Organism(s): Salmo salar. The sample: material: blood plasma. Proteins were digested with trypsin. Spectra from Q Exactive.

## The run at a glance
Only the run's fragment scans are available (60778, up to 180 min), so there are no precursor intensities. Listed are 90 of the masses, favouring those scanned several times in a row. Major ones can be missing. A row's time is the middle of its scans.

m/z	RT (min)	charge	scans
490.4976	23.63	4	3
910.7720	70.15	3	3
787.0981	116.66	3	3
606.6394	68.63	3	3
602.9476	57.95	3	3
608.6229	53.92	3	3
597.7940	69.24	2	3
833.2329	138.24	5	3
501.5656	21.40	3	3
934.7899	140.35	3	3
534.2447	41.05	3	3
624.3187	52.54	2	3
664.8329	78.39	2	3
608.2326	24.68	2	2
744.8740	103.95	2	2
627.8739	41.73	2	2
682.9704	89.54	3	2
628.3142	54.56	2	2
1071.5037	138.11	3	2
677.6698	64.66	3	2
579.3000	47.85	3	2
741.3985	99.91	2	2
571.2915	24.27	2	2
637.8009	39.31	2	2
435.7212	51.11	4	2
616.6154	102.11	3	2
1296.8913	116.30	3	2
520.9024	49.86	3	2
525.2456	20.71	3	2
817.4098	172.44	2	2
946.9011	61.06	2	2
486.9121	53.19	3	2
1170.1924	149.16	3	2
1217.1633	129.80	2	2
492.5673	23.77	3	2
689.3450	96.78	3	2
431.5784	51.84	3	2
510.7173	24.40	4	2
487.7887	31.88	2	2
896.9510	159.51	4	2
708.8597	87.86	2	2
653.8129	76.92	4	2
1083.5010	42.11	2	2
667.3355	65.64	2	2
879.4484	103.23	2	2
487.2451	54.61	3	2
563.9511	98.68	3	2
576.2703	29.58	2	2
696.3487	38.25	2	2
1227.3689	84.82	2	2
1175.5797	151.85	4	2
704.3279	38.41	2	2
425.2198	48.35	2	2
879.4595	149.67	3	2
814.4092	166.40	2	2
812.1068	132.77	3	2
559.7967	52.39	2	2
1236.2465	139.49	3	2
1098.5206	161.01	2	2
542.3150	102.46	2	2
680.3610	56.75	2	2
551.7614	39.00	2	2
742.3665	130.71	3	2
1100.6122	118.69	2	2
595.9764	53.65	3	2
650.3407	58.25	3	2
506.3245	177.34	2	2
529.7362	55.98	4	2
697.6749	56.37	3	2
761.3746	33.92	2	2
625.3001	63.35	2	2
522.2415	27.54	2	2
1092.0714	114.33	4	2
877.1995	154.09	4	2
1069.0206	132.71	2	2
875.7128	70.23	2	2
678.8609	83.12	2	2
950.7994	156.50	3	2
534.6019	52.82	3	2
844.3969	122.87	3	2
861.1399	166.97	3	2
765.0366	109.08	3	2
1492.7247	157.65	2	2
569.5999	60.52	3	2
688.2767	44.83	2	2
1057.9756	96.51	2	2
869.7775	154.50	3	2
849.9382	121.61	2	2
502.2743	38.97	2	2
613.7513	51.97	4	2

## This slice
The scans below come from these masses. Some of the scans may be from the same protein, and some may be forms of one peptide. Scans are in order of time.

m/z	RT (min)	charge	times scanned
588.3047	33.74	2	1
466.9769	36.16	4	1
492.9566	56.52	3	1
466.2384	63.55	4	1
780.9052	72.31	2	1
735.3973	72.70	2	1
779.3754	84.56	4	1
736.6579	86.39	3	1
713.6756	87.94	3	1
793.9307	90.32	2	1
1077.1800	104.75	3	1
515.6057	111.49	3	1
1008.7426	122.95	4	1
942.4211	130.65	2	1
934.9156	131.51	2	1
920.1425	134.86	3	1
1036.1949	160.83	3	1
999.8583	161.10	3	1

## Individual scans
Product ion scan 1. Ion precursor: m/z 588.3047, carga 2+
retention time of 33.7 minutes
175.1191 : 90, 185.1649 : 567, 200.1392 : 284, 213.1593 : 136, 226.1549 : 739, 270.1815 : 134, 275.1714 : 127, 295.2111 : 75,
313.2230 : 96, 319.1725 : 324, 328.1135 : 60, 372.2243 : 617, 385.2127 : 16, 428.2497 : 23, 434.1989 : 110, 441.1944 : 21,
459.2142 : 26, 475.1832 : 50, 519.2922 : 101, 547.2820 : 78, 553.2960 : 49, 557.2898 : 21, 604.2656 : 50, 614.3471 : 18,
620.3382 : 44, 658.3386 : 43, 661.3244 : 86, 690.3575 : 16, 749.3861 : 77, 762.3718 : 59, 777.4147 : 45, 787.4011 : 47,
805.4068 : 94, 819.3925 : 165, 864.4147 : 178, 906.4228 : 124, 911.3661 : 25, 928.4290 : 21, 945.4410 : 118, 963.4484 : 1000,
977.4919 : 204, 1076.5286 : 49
Leading candidate: VIGSGTNLDSGR (confident)
Protein: L-lactate dehydrogenase (ldha, B5DG39)
What each peak is:
175.1191	y(1)
185.1649	a(2)
213.1593	b(2)
270.1815	b(3)
319.1725	y(3)
434.1989	y(4)
547.2820	y(5)
661.3244	y(6)
762.3718	y(7)
819.3925	y(8)
906.4228	y(9)
945.4410	y(10)-18
963.4484	y(10)
1076.5286	y(11)

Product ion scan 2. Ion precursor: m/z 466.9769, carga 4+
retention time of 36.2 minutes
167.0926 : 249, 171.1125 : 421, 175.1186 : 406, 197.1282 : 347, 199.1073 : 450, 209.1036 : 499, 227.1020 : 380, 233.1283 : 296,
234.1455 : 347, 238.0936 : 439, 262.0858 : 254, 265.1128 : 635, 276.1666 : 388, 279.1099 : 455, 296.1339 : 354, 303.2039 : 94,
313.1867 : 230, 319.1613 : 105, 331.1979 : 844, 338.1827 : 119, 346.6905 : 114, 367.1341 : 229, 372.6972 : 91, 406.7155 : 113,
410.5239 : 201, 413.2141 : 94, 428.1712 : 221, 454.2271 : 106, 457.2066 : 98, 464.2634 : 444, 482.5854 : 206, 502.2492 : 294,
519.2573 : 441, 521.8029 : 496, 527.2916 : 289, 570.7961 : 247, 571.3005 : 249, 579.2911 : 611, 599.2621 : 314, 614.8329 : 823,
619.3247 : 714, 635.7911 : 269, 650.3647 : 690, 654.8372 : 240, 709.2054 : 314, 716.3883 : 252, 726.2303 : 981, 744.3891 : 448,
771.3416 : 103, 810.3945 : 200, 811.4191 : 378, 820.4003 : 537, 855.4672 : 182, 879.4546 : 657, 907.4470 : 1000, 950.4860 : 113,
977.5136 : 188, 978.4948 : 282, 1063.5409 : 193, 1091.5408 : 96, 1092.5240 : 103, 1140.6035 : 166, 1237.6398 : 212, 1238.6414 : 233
Leading candidate: TC[+57.0215]GTHAPYMRPVYPSK (confident)
Protein: Ectonucleotide pyrophosphatase/phosphodiesterase family member 2 (enpp2l, A0ABM3E2E4)
What each peak is:
234.1455	y(2)
262.0858	b(2)
279.1099	b(5)^2+
313.1867	y(3)-18
331.1979	y(3)
413.2141	y(10)^3+
482.5854	y(12)^3+
570.7961	y(9)^2+
571.3005	y(9)^2+ isotope
619.3247	y(10)^2+
654.8372	y(11)^2+
977.5136	y(8)
1140.6035	y(9)
1237.6398	y(10)
1238.6414	y(10) isotope

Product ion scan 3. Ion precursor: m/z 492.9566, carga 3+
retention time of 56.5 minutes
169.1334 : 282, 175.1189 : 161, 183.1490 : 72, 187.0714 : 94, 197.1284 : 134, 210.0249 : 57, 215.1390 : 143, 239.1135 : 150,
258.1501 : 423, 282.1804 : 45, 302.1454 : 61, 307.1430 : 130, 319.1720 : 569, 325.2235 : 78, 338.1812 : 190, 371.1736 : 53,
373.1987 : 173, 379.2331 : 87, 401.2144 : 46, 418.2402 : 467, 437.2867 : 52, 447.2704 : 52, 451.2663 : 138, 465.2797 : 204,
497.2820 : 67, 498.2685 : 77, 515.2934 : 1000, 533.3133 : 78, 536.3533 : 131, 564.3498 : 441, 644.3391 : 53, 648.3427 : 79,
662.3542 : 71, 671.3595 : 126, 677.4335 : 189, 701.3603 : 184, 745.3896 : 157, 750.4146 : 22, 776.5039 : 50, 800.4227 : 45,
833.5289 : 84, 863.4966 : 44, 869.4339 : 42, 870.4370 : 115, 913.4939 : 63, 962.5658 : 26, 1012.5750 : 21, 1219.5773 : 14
Leading candidate: LITHVLVGEPVGSR (confident)
Protein: L-lactate dehydrogenase (ldha, B5DG39)
What each peak is:
169.1334	internal-PV-28
175.1189	y(1)
187.0714	internal-GE
197.1284	internal-PV
215.1390	internal-IT
239.1135	internal-TH
258.1501	y(5)^2+
302.1454	y(3)-17
319.1720	y(3)
338.1812	internal-THV
401.2144	y(4)-17
418.2402	y(4)
437.2867	a(4)
447.2704	b(4)-18
451.2663	internal-ITHV
465.2797	b(4)
497.2820	y(5)-18
498.2685	y(5)-17
515.2934	y(5)
536.3533	a(5)
564.3498	b(5)
644.3391	y(6)
677.4335	b(6)
701.3603	y(7)
776.5039	b(7)
800.4227	y(8)
833.5289	b(8)
962.5658	b(9)
1012.5750	y(10)

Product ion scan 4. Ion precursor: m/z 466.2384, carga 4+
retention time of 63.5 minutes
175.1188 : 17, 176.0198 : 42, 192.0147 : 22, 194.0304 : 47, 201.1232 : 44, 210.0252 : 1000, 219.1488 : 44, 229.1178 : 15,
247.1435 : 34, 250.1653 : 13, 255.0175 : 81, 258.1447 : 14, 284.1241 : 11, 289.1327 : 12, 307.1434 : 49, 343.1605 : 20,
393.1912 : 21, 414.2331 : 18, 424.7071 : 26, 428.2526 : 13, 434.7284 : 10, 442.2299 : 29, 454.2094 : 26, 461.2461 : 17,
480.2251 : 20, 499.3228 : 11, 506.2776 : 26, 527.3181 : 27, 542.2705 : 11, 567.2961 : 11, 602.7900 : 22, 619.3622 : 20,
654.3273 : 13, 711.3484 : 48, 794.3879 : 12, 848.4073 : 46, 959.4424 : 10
Leading candidate: LKGEVMDLQHGSLFC[+57.0215]K (confident)
Protein: L-lactate dehydrogenase (ldha, B5DG39)
What each peak is:
289.1327	y(2)-18
307.1434	y(2)
424.7071	y(7)^2+
428.2526	b(4)
434.7284	b(8)-18^2+
454.2094	y(3)
480.2251	y(8)-17^2+
499.3228	a(5)
527.3181	b(5)
567.2961	y(4)
602.7900	y(10)^2+
654.3273	y(5)
711.3484	y(6)
848.4073	y(7)
959.4424	y(8)-17

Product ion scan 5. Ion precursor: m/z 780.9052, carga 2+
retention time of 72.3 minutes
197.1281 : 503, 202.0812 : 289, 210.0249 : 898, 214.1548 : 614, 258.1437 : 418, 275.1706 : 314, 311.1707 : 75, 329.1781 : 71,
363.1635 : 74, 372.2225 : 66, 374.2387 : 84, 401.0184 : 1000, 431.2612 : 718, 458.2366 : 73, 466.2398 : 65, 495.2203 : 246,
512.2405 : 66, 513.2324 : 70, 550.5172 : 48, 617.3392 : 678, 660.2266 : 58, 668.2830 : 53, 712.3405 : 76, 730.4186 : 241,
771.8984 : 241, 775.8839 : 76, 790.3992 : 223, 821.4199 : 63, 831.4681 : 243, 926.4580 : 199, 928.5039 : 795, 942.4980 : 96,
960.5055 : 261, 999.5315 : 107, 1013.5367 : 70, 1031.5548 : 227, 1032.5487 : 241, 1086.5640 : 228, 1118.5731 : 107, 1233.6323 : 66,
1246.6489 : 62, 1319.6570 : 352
Leading candidate: QLSNSAETLWGVQK (confident)
Protein: a variant or close relative of L-lactate dehydrogenase (ldha, B5DG39)
What each peak is:
202.0812	internal-SN
214.1548	a(2)
258.1437	y(2)-17
275.1706	y(2)
311.1707	b(3)-18
329.1781	b(3)
374.2387	y(3)
431.2612	y(4)
458.2366	internal-TLWG
512.2405	b(5)-18
513.2324	b(5)-17
617.3392	y(5)
730.4186	y(6)
771.8984	parent-18^2+
831.4681	y(7)
926.4580	b(9)-18
942.4980	y(8)-18
960.5055	y(8)
1013.5367	y(9)-18
1031.5548	y(9)
1118.5731	y(10)
1319.6570	y(12)

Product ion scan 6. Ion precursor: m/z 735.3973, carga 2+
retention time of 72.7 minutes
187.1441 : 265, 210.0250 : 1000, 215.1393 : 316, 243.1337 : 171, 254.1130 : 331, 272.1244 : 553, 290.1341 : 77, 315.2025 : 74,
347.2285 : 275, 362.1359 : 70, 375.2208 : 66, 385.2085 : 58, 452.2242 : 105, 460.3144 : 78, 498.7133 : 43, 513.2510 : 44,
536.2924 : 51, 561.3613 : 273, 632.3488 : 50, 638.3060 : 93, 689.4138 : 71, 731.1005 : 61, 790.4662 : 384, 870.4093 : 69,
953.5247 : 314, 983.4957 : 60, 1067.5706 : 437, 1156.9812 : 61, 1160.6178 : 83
Leading candidate: STTLNYTQTLSLK (confident)
Protein: Ectonucleotide pyrophosphatase/phosphodiesterase family member 2 (enpp2l, A0ABM3E2E4)
What each peak is:
187.1441	internal-TL-28
215.1393	internal-TL
272.1244	b(3)-18
290.1341	b(3)
347.2285	y(3)
385.2085	b(4)-18
460.3144	y(4)
561.3613	y(5)
632.3488	y(11)-18^2+
689.4138	y(6)
790.4662	y(7)
953.5247	y(8)
1067.5706	y(9)

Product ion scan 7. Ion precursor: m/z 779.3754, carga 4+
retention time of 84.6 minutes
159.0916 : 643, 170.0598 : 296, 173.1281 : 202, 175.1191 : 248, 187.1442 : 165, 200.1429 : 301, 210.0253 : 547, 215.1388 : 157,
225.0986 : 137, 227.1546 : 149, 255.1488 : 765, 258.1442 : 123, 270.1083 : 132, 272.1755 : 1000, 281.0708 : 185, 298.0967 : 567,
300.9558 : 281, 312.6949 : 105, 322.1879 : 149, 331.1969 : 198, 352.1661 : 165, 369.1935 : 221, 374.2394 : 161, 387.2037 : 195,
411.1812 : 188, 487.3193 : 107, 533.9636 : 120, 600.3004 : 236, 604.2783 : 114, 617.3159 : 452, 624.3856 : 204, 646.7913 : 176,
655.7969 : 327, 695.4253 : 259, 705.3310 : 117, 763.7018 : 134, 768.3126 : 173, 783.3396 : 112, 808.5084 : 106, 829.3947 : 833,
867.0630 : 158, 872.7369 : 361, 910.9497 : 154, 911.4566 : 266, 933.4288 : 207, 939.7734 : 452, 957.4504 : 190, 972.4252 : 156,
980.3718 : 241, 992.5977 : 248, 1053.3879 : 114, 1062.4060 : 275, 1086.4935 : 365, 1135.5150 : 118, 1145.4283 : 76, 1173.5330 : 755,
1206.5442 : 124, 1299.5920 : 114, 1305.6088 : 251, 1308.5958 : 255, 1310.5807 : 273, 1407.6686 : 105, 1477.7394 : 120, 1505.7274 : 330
Leading candidate: WLSLPDDERPYVYAVHSEQPDTFGHR (fairly confident)
Protein: Ectonucleotide pyrophosphatase/phosphodiesterase family member 2 (enpp2l, A0ABM3E2E4)
What each peak is:
159.0916	Imm-W
175.1191	y(1)
272.1755	a(2)
352.1661	y(3)-17
369.1935	y(3)
387.2037	b(3)
617.3159	y(5)
646.7913	y(11)-18^2+
655.7969	y(11)^2+
705.3310	y(12)^2+
829.3947	y(7)
867.0630	b(22)^3+
957.4504	y(8)
1086.4935	y(9)
1173.5330	y(10)
1299.5920	y(22)-17^2+
1310.5807	y(11)
Probable co-eluting peptide: C[+57.0215]HLENDMYTMSHYYDYPSIAHLVQK/4 at m/z 779.60, with b(2) 298.0967, y(3) 374.2394, b(3) 411.1812, y(5) 624.3856, y(7) 808.5084

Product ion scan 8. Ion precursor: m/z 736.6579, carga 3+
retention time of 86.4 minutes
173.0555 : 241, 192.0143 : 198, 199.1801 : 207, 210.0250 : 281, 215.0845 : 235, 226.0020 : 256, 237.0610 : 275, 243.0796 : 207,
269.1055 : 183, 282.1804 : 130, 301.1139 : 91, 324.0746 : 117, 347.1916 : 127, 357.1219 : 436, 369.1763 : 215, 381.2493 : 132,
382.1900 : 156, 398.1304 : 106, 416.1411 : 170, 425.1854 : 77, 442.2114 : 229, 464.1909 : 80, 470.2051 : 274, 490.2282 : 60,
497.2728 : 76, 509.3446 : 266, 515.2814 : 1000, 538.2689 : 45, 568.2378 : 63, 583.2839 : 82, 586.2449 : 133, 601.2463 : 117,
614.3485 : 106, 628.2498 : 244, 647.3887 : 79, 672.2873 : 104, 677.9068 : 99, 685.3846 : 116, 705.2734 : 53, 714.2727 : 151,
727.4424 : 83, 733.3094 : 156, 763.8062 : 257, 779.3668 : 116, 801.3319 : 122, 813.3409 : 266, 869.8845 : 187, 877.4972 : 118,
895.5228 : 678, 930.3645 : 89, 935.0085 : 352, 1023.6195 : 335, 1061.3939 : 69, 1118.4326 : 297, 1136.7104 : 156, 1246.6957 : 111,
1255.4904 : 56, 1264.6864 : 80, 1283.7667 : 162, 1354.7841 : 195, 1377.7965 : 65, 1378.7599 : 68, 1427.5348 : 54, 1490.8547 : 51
Leading candidate: C[+39.9949]VNIIVVGDHGMEEAHC[+57.0215]ER (leaning)
Protein: Ectonucleotide pyrophosphatase/phosphodiesterase family member 2 (enpp2l, A0ABM3E2E4), if the peptide is right
What each peak is:
215.0845	a(2)
243.0796	b(2)
357.1219	b(3)
442.2114	a(4)
464.1909	y(3)
470.2051	b(4)
583.2839	b(5)
601.2463	y(4)
628.2498	y(10)^2+
672.2873	y(5)
705.2734	y(12)-18^2+
714.2727	y(12)^2+
763.8062	y(13)^2+
801.3319	y(6)
813.3409	y(14)^2+
869.8845	y(15)^2+
930.3645	y(7)
1118.4326	y(9)
1255.4904	y(10)
1427.5348	y(12)

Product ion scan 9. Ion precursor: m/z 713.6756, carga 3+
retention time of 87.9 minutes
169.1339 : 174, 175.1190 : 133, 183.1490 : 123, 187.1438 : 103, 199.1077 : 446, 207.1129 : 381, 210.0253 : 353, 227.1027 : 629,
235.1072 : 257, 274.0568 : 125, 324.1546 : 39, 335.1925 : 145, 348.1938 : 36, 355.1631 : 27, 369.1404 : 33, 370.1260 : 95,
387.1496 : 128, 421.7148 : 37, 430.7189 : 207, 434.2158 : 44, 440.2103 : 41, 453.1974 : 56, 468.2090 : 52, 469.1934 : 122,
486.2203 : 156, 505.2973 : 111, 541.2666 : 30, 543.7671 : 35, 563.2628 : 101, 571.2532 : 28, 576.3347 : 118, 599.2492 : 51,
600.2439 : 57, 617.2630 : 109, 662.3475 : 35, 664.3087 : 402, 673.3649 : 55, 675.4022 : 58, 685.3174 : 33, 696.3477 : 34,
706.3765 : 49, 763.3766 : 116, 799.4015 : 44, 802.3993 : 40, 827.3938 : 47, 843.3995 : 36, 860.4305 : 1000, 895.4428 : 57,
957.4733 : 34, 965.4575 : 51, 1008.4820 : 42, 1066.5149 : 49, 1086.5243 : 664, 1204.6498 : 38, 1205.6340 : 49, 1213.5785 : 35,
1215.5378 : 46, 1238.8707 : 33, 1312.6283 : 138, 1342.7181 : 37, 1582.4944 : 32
Leading candidate: QEEVMPLPEPEPVTEC[+57.0215]VR (confident)
Protein: Ectonucleotide pyrophosphatase/phosphodiesterase family member 2 (enpp2l, A0ABM3E2E4)
What each peak is:
175.1190	y(1)
199.1077	internal-PE-28
227.1027	internal-PE
324.1546	internal-PEP
369.1404	b(3)-18
370.1260	b(3)-17
387.1496	b(3)
421.7148	y(7)-18^2+
430.7189	y(7)^2+
434.2158	y(3)
453.1974	internal-PEPE
468.2090	b(4)-18
469.1934	b(4)-17
486.2203	b(4)
543.7671	y(9)^2+
563.2628	y(4)
599.2492	b(5)-18
617.2630	b(5)
664.3087	y(5)
763.3766	y(6)
799.4015	a(7)
827.3938	b(7)
843.3995	y(7)-17
860.4305	y(7)
1086.5243	y(9)
1312.6283	y(11)

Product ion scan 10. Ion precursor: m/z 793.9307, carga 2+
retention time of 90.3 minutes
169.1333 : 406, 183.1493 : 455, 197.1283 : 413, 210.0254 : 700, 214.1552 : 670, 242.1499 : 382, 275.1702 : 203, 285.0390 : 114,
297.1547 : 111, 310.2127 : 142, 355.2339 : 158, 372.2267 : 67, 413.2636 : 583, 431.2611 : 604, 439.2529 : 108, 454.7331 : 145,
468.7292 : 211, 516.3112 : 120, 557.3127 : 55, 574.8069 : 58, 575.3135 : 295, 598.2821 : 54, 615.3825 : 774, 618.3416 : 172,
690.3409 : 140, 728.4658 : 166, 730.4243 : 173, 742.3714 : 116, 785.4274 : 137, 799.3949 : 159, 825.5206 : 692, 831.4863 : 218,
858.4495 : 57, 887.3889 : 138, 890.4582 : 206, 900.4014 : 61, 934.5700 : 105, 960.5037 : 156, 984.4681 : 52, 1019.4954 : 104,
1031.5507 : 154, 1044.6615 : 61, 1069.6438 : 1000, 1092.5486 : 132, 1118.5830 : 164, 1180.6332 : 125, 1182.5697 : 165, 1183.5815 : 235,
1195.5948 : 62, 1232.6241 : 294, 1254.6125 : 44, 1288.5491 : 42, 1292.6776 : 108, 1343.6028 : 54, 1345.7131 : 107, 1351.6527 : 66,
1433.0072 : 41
Leading candidate: QLINSAETLWGVQK (confident)
Protein: L-lactate dehydrogenase (ldha, B5DG39)
What each peak is:
214.1552	a(2)
242.1499	b(2)
275.1702	y(2)
355.2339	b(3)
431.2611	y(4)
730.4243	y(6)
1031.5507	y(9)
1118.5830	y(10)
1232.6241	y(11)
1345.7131	y(12)

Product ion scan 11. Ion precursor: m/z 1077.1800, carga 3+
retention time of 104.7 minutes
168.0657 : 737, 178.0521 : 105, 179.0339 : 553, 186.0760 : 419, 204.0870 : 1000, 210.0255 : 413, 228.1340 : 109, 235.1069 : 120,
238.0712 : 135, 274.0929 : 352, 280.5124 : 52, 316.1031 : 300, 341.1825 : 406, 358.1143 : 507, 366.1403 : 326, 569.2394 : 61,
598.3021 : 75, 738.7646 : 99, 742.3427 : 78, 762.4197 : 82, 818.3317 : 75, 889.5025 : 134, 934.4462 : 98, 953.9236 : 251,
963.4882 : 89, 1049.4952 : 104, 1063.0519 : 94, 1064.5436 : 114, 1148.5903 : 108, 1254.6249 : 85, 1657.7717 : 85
Leading candidate: YAEENN[+0.9840]GINVVTGPIFDNNYDGLRDTTVK (tentative); or YAEEN[+0.9840]NGINVVTGPIFDNNYDGLRDTTVK (doubtful)
Protein: a variant or close relative of Ectonucleotide pyrophosphatase/phosphodiesterase family member 2 (enpp2l, A0ABM3E2E4), if the peptide is right
What each peak is, taking the likeliest candidate:
235.1069	b(2)
889.5025	y(8)
934.4462	y(16)^2+
1063.0519	y(19)^2+
1254.6249	y(23)^2+
1657.7717	y(14)

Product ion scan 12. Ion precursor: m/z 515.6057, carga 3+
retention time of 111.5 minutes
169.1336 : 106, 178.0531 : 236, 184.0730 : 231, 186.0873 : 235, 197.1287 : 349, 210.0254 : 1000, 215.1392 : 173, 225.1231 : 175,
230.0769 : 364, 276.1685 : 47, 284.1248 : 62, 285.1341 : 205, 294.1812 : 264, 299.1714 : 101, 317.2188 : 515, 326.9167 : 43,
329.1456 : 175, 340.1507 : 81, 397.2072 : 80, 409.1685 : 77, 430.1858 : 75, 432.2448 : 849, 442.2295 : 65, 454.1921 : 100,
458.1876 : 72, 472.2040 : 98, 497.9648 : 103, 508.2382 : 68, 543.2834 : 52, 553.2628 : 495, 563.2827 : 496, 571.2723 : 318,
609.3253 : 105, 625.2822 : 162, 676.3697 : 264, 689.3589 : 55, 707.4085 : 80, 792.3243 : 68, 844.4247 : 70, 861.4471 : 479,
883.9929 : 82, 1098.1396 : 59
Leading candidate: EIDNVIGQLMN[+0.9840]GLK (confident)
Protein: Ectonucleotide pyrophosphatase/phosphodiesterase family member 2 (enpp2l, A0ABM3E2E4)
What each peak is:
186.0873	internal-GQ
215.1392	a(2)
225.1231	b(2)-18
230.0769	internal-DN
299.1714	internal-IGQ
317.2188	y(3)
329.1456	internal-DNV
340.1507	b(3)-18
432.2448	y(4)
442.2295	internal-IDNV
454.1921	b(4)-18
472.2040	b(4)
553.2628	b(5)-18
563.2827	y(5)
571.2723	b(5)
676.3697	y(6)
844.4247	y(8)-17
861.4471	y(8)

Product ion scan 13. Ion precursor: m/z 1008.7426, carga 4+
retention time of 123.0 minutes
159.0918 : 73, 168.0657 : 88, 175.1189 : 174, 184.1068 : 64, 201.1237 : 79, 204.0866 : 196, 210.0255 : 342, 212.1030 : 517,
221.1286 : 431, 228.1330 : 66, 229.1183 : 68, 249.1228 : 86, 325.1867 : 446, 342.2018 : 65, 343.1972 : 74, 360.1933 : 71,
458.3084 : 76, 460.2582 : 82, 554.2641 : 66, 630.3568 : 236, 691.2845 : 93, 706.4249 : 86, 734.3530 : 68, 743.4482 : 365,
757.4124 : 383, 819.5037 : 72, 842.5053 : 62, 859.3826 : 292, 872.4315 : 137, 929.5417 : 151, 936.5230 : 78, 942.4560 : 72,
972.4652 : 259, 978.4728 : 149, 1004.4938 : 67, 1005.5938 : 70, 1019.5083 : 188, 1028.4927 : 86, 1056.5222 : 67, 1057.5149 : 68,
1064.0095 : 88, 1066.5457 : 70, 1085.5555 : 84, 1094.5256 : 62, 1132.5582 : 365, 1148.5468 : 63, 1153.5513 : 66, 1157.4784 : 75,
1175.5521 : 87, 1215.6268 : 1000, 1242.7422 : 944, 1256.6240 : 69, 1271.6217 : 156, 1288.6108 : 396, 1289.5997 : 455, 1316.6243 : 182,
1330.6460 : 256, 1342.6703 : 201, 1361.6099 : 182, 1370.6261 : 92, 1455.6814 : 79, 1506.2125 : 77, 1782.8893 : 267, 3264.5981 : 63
Leading candidate: TFPNLYTLATGLYPESHGIVGNSMHDPVFDANFHLR via the M+1 peak (doubtful); or TFPN[+0.9840]LYTLATGLYPESHGIVGNSMHDPVFDANFHLR (doubtful)
Protein: a variant or close relative of Ectonucleotide pyrophosphatase/phosphodiesterase family member 2 (enpp2l, A0ABM3E2E4), if the peptide is right
What each peak is, taking the likeliest candidate:
175.1189	y(1)
221.1286	a(2)
249.1228	b(2)
325.1867	internal-PNL
343.1972	internal-LATG
734.3530	y(12)^2+
757.4124	y(6)
872.4315	y(7)
978.4728	y(17)^2+
1004.4938	b(9)-17
1019.5083	y(8)
1153.5513	y(31)^3+
1175.5521	y(21)^2+
1215.6268	y(10)
1288.6108	y(23)^2+
1330.6460	y(11)
1342.6703	b(25)-17^2+
1361.6099	y(24)-17^2+

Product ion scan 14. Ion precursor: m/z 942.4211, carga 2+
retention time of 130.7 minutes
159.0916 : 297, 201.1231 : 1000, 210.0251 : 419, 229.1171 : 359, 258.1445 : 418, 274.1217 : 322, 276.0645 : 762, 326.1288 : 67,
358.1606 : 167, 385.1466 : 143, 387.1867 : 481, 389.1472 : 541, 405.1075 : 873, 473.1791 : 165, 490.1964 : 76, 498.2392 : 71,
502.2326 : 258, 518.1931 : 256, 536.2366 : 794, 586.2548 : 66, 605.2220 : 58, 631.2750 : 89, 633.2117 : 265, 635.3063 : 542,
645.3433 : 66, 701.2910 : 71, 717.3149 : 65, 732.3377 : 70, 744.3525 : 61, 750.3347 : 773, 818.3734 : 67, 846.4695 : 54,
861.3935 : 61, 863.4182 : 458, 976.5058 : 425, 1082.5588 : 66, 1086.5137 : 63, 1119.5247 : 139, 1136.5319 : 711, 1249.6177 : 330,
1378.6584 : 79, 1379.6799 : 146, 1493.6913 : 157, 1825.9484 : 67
Leading candidate: DLC[+57.0215]DELC[+57.0215]LIDVMEEK via the M+2 peak (confident)
Protein: L-lactate dehydrogenase (ldha, B5DG39)
What each peak is:
201.1231	a(2)
229.1171	b(2)
258.1445	y(2)-18
274.1217	internal-LC[+57.0215]
276.0645	internal-C[+57.0215]D
358.1606	internal-DEL
387.1867	y(3)-18
389.1472	b(3)
405.1075	internal-C[+57.0215]DE
502.2326	internal-C[+57.0215]LID
518.1931	internal-LC[+57.0215]DE
536.2366	y(4)
605.2220	a(5)
633.2117	b(5)
635.3063	y(5)
750.3347	y(6)
863.4182	y(7)
976.5058	y(8)
1136.5319	y(9)
1249.6177	y(10)
1378.6584	y(11)
1493.6913	y(12)

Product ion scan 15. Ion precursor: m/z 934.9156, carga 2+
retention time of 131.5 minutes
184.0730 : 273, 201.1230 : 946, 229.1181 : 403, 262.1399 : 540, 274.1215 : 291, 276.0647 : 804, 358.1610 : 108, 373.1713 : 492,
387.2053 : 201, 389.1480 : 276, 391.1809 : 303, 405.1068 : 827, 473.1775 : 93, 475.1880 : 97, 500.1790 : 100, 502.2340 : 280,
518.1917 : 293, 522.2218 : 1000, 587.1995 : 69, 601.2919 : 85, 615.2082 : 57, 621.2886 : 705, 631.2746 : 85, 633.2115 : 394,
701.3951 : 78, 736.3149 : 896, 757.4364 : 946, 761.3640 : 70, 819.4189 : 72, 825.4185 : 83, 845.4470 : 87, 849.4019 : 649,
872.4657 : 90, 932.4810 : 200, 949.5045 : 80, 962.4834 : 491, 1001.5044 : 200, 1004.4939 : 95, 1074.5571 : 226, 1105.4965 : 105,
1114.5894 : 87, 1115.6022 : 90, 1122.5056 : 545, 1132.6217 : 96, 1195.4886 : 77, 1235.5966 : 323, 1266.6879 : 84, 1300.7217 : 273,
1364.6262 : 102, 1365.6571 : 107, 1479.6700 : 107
Leading candidate: DLC[+57.0215]DELC[+57.0215]LIDVMEDK via the M+1 peak (confident)
Protein: a variant or close relative of L-lactate dehydrogenase (ldha, B5DG39)
What each peak is:
201.1230	a(2)
229.1181	b(2)
262.1399	y(2)
274.1215	internal-LC[+57.0215]
276.0647	internal-C[+57.0215]D
358.1610	internal-DEL
373.1713	y(3)-18
387.2053	internal-LC[+57.0215]L
389.1480	b(3)
391.1809	y(3)
405.1068	internal-C[+57.0215]DE
502.2340	internal-C[+57.0215]LID
518.1917	internal-LC[+57.0215]DE
522.2218	y(4)
615.2082	b(5)-18
621.2886	y(5)
633.2115	b(5)
736.3149	y(6)
849.4019	y(7)
962.4834	y(8)
1105.4965	y(9)-17
1122.5056	y(9)
1235.5966	y(10)
1364.6262	y(11)
1479.6700	y(12)

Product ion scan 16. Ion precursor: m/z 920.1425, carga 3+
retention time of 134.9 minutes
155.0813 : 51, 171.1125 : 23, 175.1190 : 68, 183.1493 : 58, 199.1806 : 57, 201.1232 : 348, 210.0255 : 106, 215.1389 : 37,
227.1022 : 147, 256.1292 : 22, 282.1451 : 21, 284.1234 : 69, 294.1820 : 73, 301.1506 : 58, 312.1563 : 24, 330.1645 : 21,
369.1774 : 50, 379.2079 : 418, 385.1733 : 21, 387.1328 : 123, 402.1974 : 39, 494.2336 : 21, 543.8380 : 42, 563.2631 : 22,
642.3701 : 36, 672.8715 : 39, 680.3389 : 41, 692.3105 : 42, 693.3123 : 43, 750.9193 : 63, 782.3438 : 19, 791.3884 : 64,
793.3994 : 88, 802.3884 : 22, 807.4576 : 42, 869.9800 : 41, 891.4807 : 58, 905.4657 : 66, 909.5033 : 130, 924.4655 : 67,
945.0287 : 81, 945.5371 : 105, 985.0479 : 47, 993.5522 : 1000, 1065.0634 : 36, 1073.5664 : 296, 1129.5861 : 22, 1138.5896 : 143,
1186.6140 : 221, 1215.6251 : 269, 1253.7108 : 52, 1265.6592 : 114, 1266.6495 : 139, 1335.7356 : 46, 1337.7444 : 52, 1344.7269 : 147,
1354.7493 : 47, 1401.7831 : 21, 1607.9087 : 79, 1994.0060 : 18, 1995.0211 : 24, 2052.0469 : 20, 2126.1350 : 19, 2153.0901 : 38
Leading candidate: DITGPEC[+57.0215]PAGFIRPPLIMLSVDGFR (confident)
Protein: a variant or close relative of Ectonucleotide pyrophosphatase/phosphodiesterase family member 2 (enpp2l, A0ABM3E2E4)
What each peak is:
155.0813	internal-GP
175.1190	y(1)
201.1232	a(2)
215.1389	internal-IT
227.1022	internal-PE
256.1292	internal-TGP
284.1234	internal-GPE
312.1563	b(3)-18
330.1645	b(3)
369.1774	b(4)-18
379.2079	y(3)
385.1733	internal-TGPE
387.1328	internal-PEC[+57.0215]
494.2336	y(4)
642.3701	internal-PAGFIR
672.8715	y(12)^2+
680.3389	y(6)
750.9193	y(13)^2+
807.4576	y(14)^2+
909.5033	y(16)^2+
924.4655	y(8)
945.0287	y(17)^2+
945.5371	y(17)^2+ isotope
985.0479	y(18)-17^2+
993.5522	y(18)^2+
1065.0634	y(19)-17^2+
1073.5664	y(19)^2+
1129.5861	y(20)-17^2+
1186.6140	y(21)^2+
1265.6592	y(23)^2+
1344.7269	y(12)

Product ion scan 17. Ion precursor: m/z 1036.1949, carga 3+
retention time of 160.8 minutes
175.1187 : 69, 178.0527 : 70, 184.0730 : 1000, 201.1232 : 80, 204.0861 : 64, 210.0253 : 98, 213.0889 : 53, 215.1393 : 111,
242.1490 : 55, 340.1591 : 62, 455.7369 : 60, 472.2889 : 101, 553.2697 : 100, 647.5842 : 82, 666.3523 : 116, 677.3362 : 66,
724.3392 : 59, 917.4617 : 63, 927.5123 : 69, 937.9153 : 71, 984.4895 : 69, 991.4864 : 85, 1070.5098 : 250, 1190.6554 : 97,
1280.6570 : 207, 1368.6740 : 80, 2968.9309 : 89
Leading candidate: no peptide assigned

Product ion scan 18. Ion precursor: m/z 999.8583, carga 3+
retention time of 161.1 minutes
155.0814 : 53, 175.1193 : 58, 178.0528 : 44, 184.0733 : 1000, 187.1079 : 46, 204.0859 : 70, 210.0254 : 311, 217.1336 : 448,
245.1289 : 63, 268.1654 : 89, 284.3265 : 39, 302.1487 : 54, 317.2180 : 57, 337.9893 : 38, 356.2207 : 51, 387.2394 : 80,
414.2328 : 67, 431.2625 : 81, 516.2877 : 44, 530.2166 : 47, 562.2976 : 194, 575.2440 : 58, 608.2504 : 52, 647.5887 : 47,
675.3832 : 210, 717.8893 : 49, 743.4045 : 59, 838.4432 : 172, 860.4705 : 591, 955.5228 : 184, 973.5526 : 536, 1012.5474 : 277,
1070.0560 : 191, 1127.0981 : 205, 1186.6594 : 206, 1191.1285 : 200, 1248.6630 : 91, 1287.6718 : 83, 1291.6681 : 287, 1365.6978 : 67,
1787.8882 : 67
Leading candidate: LGPFSNELDNPLREIDNVIGQLMNGLK via the M+1 peak (confident)
Protein: Ectonucleotide pyrophosphatase/phosphodiesterase family member 2 (enpp2l, A0ABM3E2E4)
What each peak is:
155.0814	internal-GP
217.1336	internal-PF-28
245.1289	internal-PF
268.1654	b(3)
302.1487	internal-GPF
317.2180	y(3)
414.2328	y(4)-17
431.2625	y(4)
562.2976	y(5)
575.2440	internal-PFSNE
675.3832	y(6)
860.4705	y(8)
955.5228	y(17)^2+
973.5526	y(9)
1012.5474	y(18)^2+
1070.0560	y(19)^2+
1186.6594	y(11)
1191.1285	y(21)^2+
1291.6681	y(23)^2+

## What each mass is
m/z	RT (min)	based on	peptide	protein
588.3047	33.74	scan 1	VIGSGTNLDSGR	ldha
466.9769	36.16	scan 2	TC[+57.0215]GTHAPYMRPVYPSK	enpp2l
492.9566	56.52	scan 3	LITHVLVGEPVGSR	ldha
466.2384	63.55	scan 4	LKGEVMDLQHGSLFC[+57.0215]K	ldha
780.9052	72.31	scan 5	QLSNSAETLWGVQK	a variant or close relative of ldha
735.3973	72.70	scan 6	STTLNYTQTLSLK	enpp2l
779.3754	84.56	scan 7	WLSLPDDERPYVYAVHSEQPDTFGHR	enpp2l
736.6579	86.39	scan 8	C[+39.9949]VNIIVVGDHGMEEAHC[+57.0215]ER (uncertain)	enpp2l, if the peptide is right
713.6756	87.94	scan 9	QEEVMPLPEPEPVTEC[+57.0215]VR	enpp2l
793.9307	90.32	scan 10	QLINSAETLWGVQK	ldha
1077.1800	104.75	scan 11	YAEENN[+0.9840]GINVVTGPIFDNNYDGLRDTTVK (only a guess)	a variant or close relative of enpp2l, if the peptide is right
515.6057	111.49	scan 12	EIDNVIGQLMN[+0.9840]GLK	enpp2l
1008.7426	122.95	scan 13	TFPNLYTLATGLYPESHGIVGNSMHDPVFDANFHLR via the M+1 peak (only a guess)	a variant or close relative of enpp2l, if the peptide is right
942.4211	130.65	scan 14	DLC[+57.0215]DELC[+57.0215]LIDVMEEK via the M+2 peak	ldha
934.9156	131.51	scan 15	DLC[+57.0215]DELC[+57.0215]LIDVMEDK via the M+1 peak	a variant or close relative of ldha
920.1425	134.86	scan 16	DITGPEC[+57.0215]PAGFIRPPLIMLSVDGFR	a variant or close relative of enpp2l
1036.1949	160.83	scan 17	unassigned	-
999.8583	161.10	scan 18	LGPFSNELDNPLREIDNVIGQLMNGLK via the M+1 peak	enpp2l

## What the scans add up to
- Scans 1, 3, 4, 5, 10, 14 and 15: 7 peptides of L-lactate dehydrogenase (ldha, B5DG39) or of its close relatives.
- Scans 2, 6, 7, 9, 12, 16 and 18: 7 peptides of Ectonucleotide pyrophosphatase/phosphodiesterase family member 2 (enpp2l, A0ABM3E2E4) or of its close relatives. Scans 8, 11 and 13 may belong here too.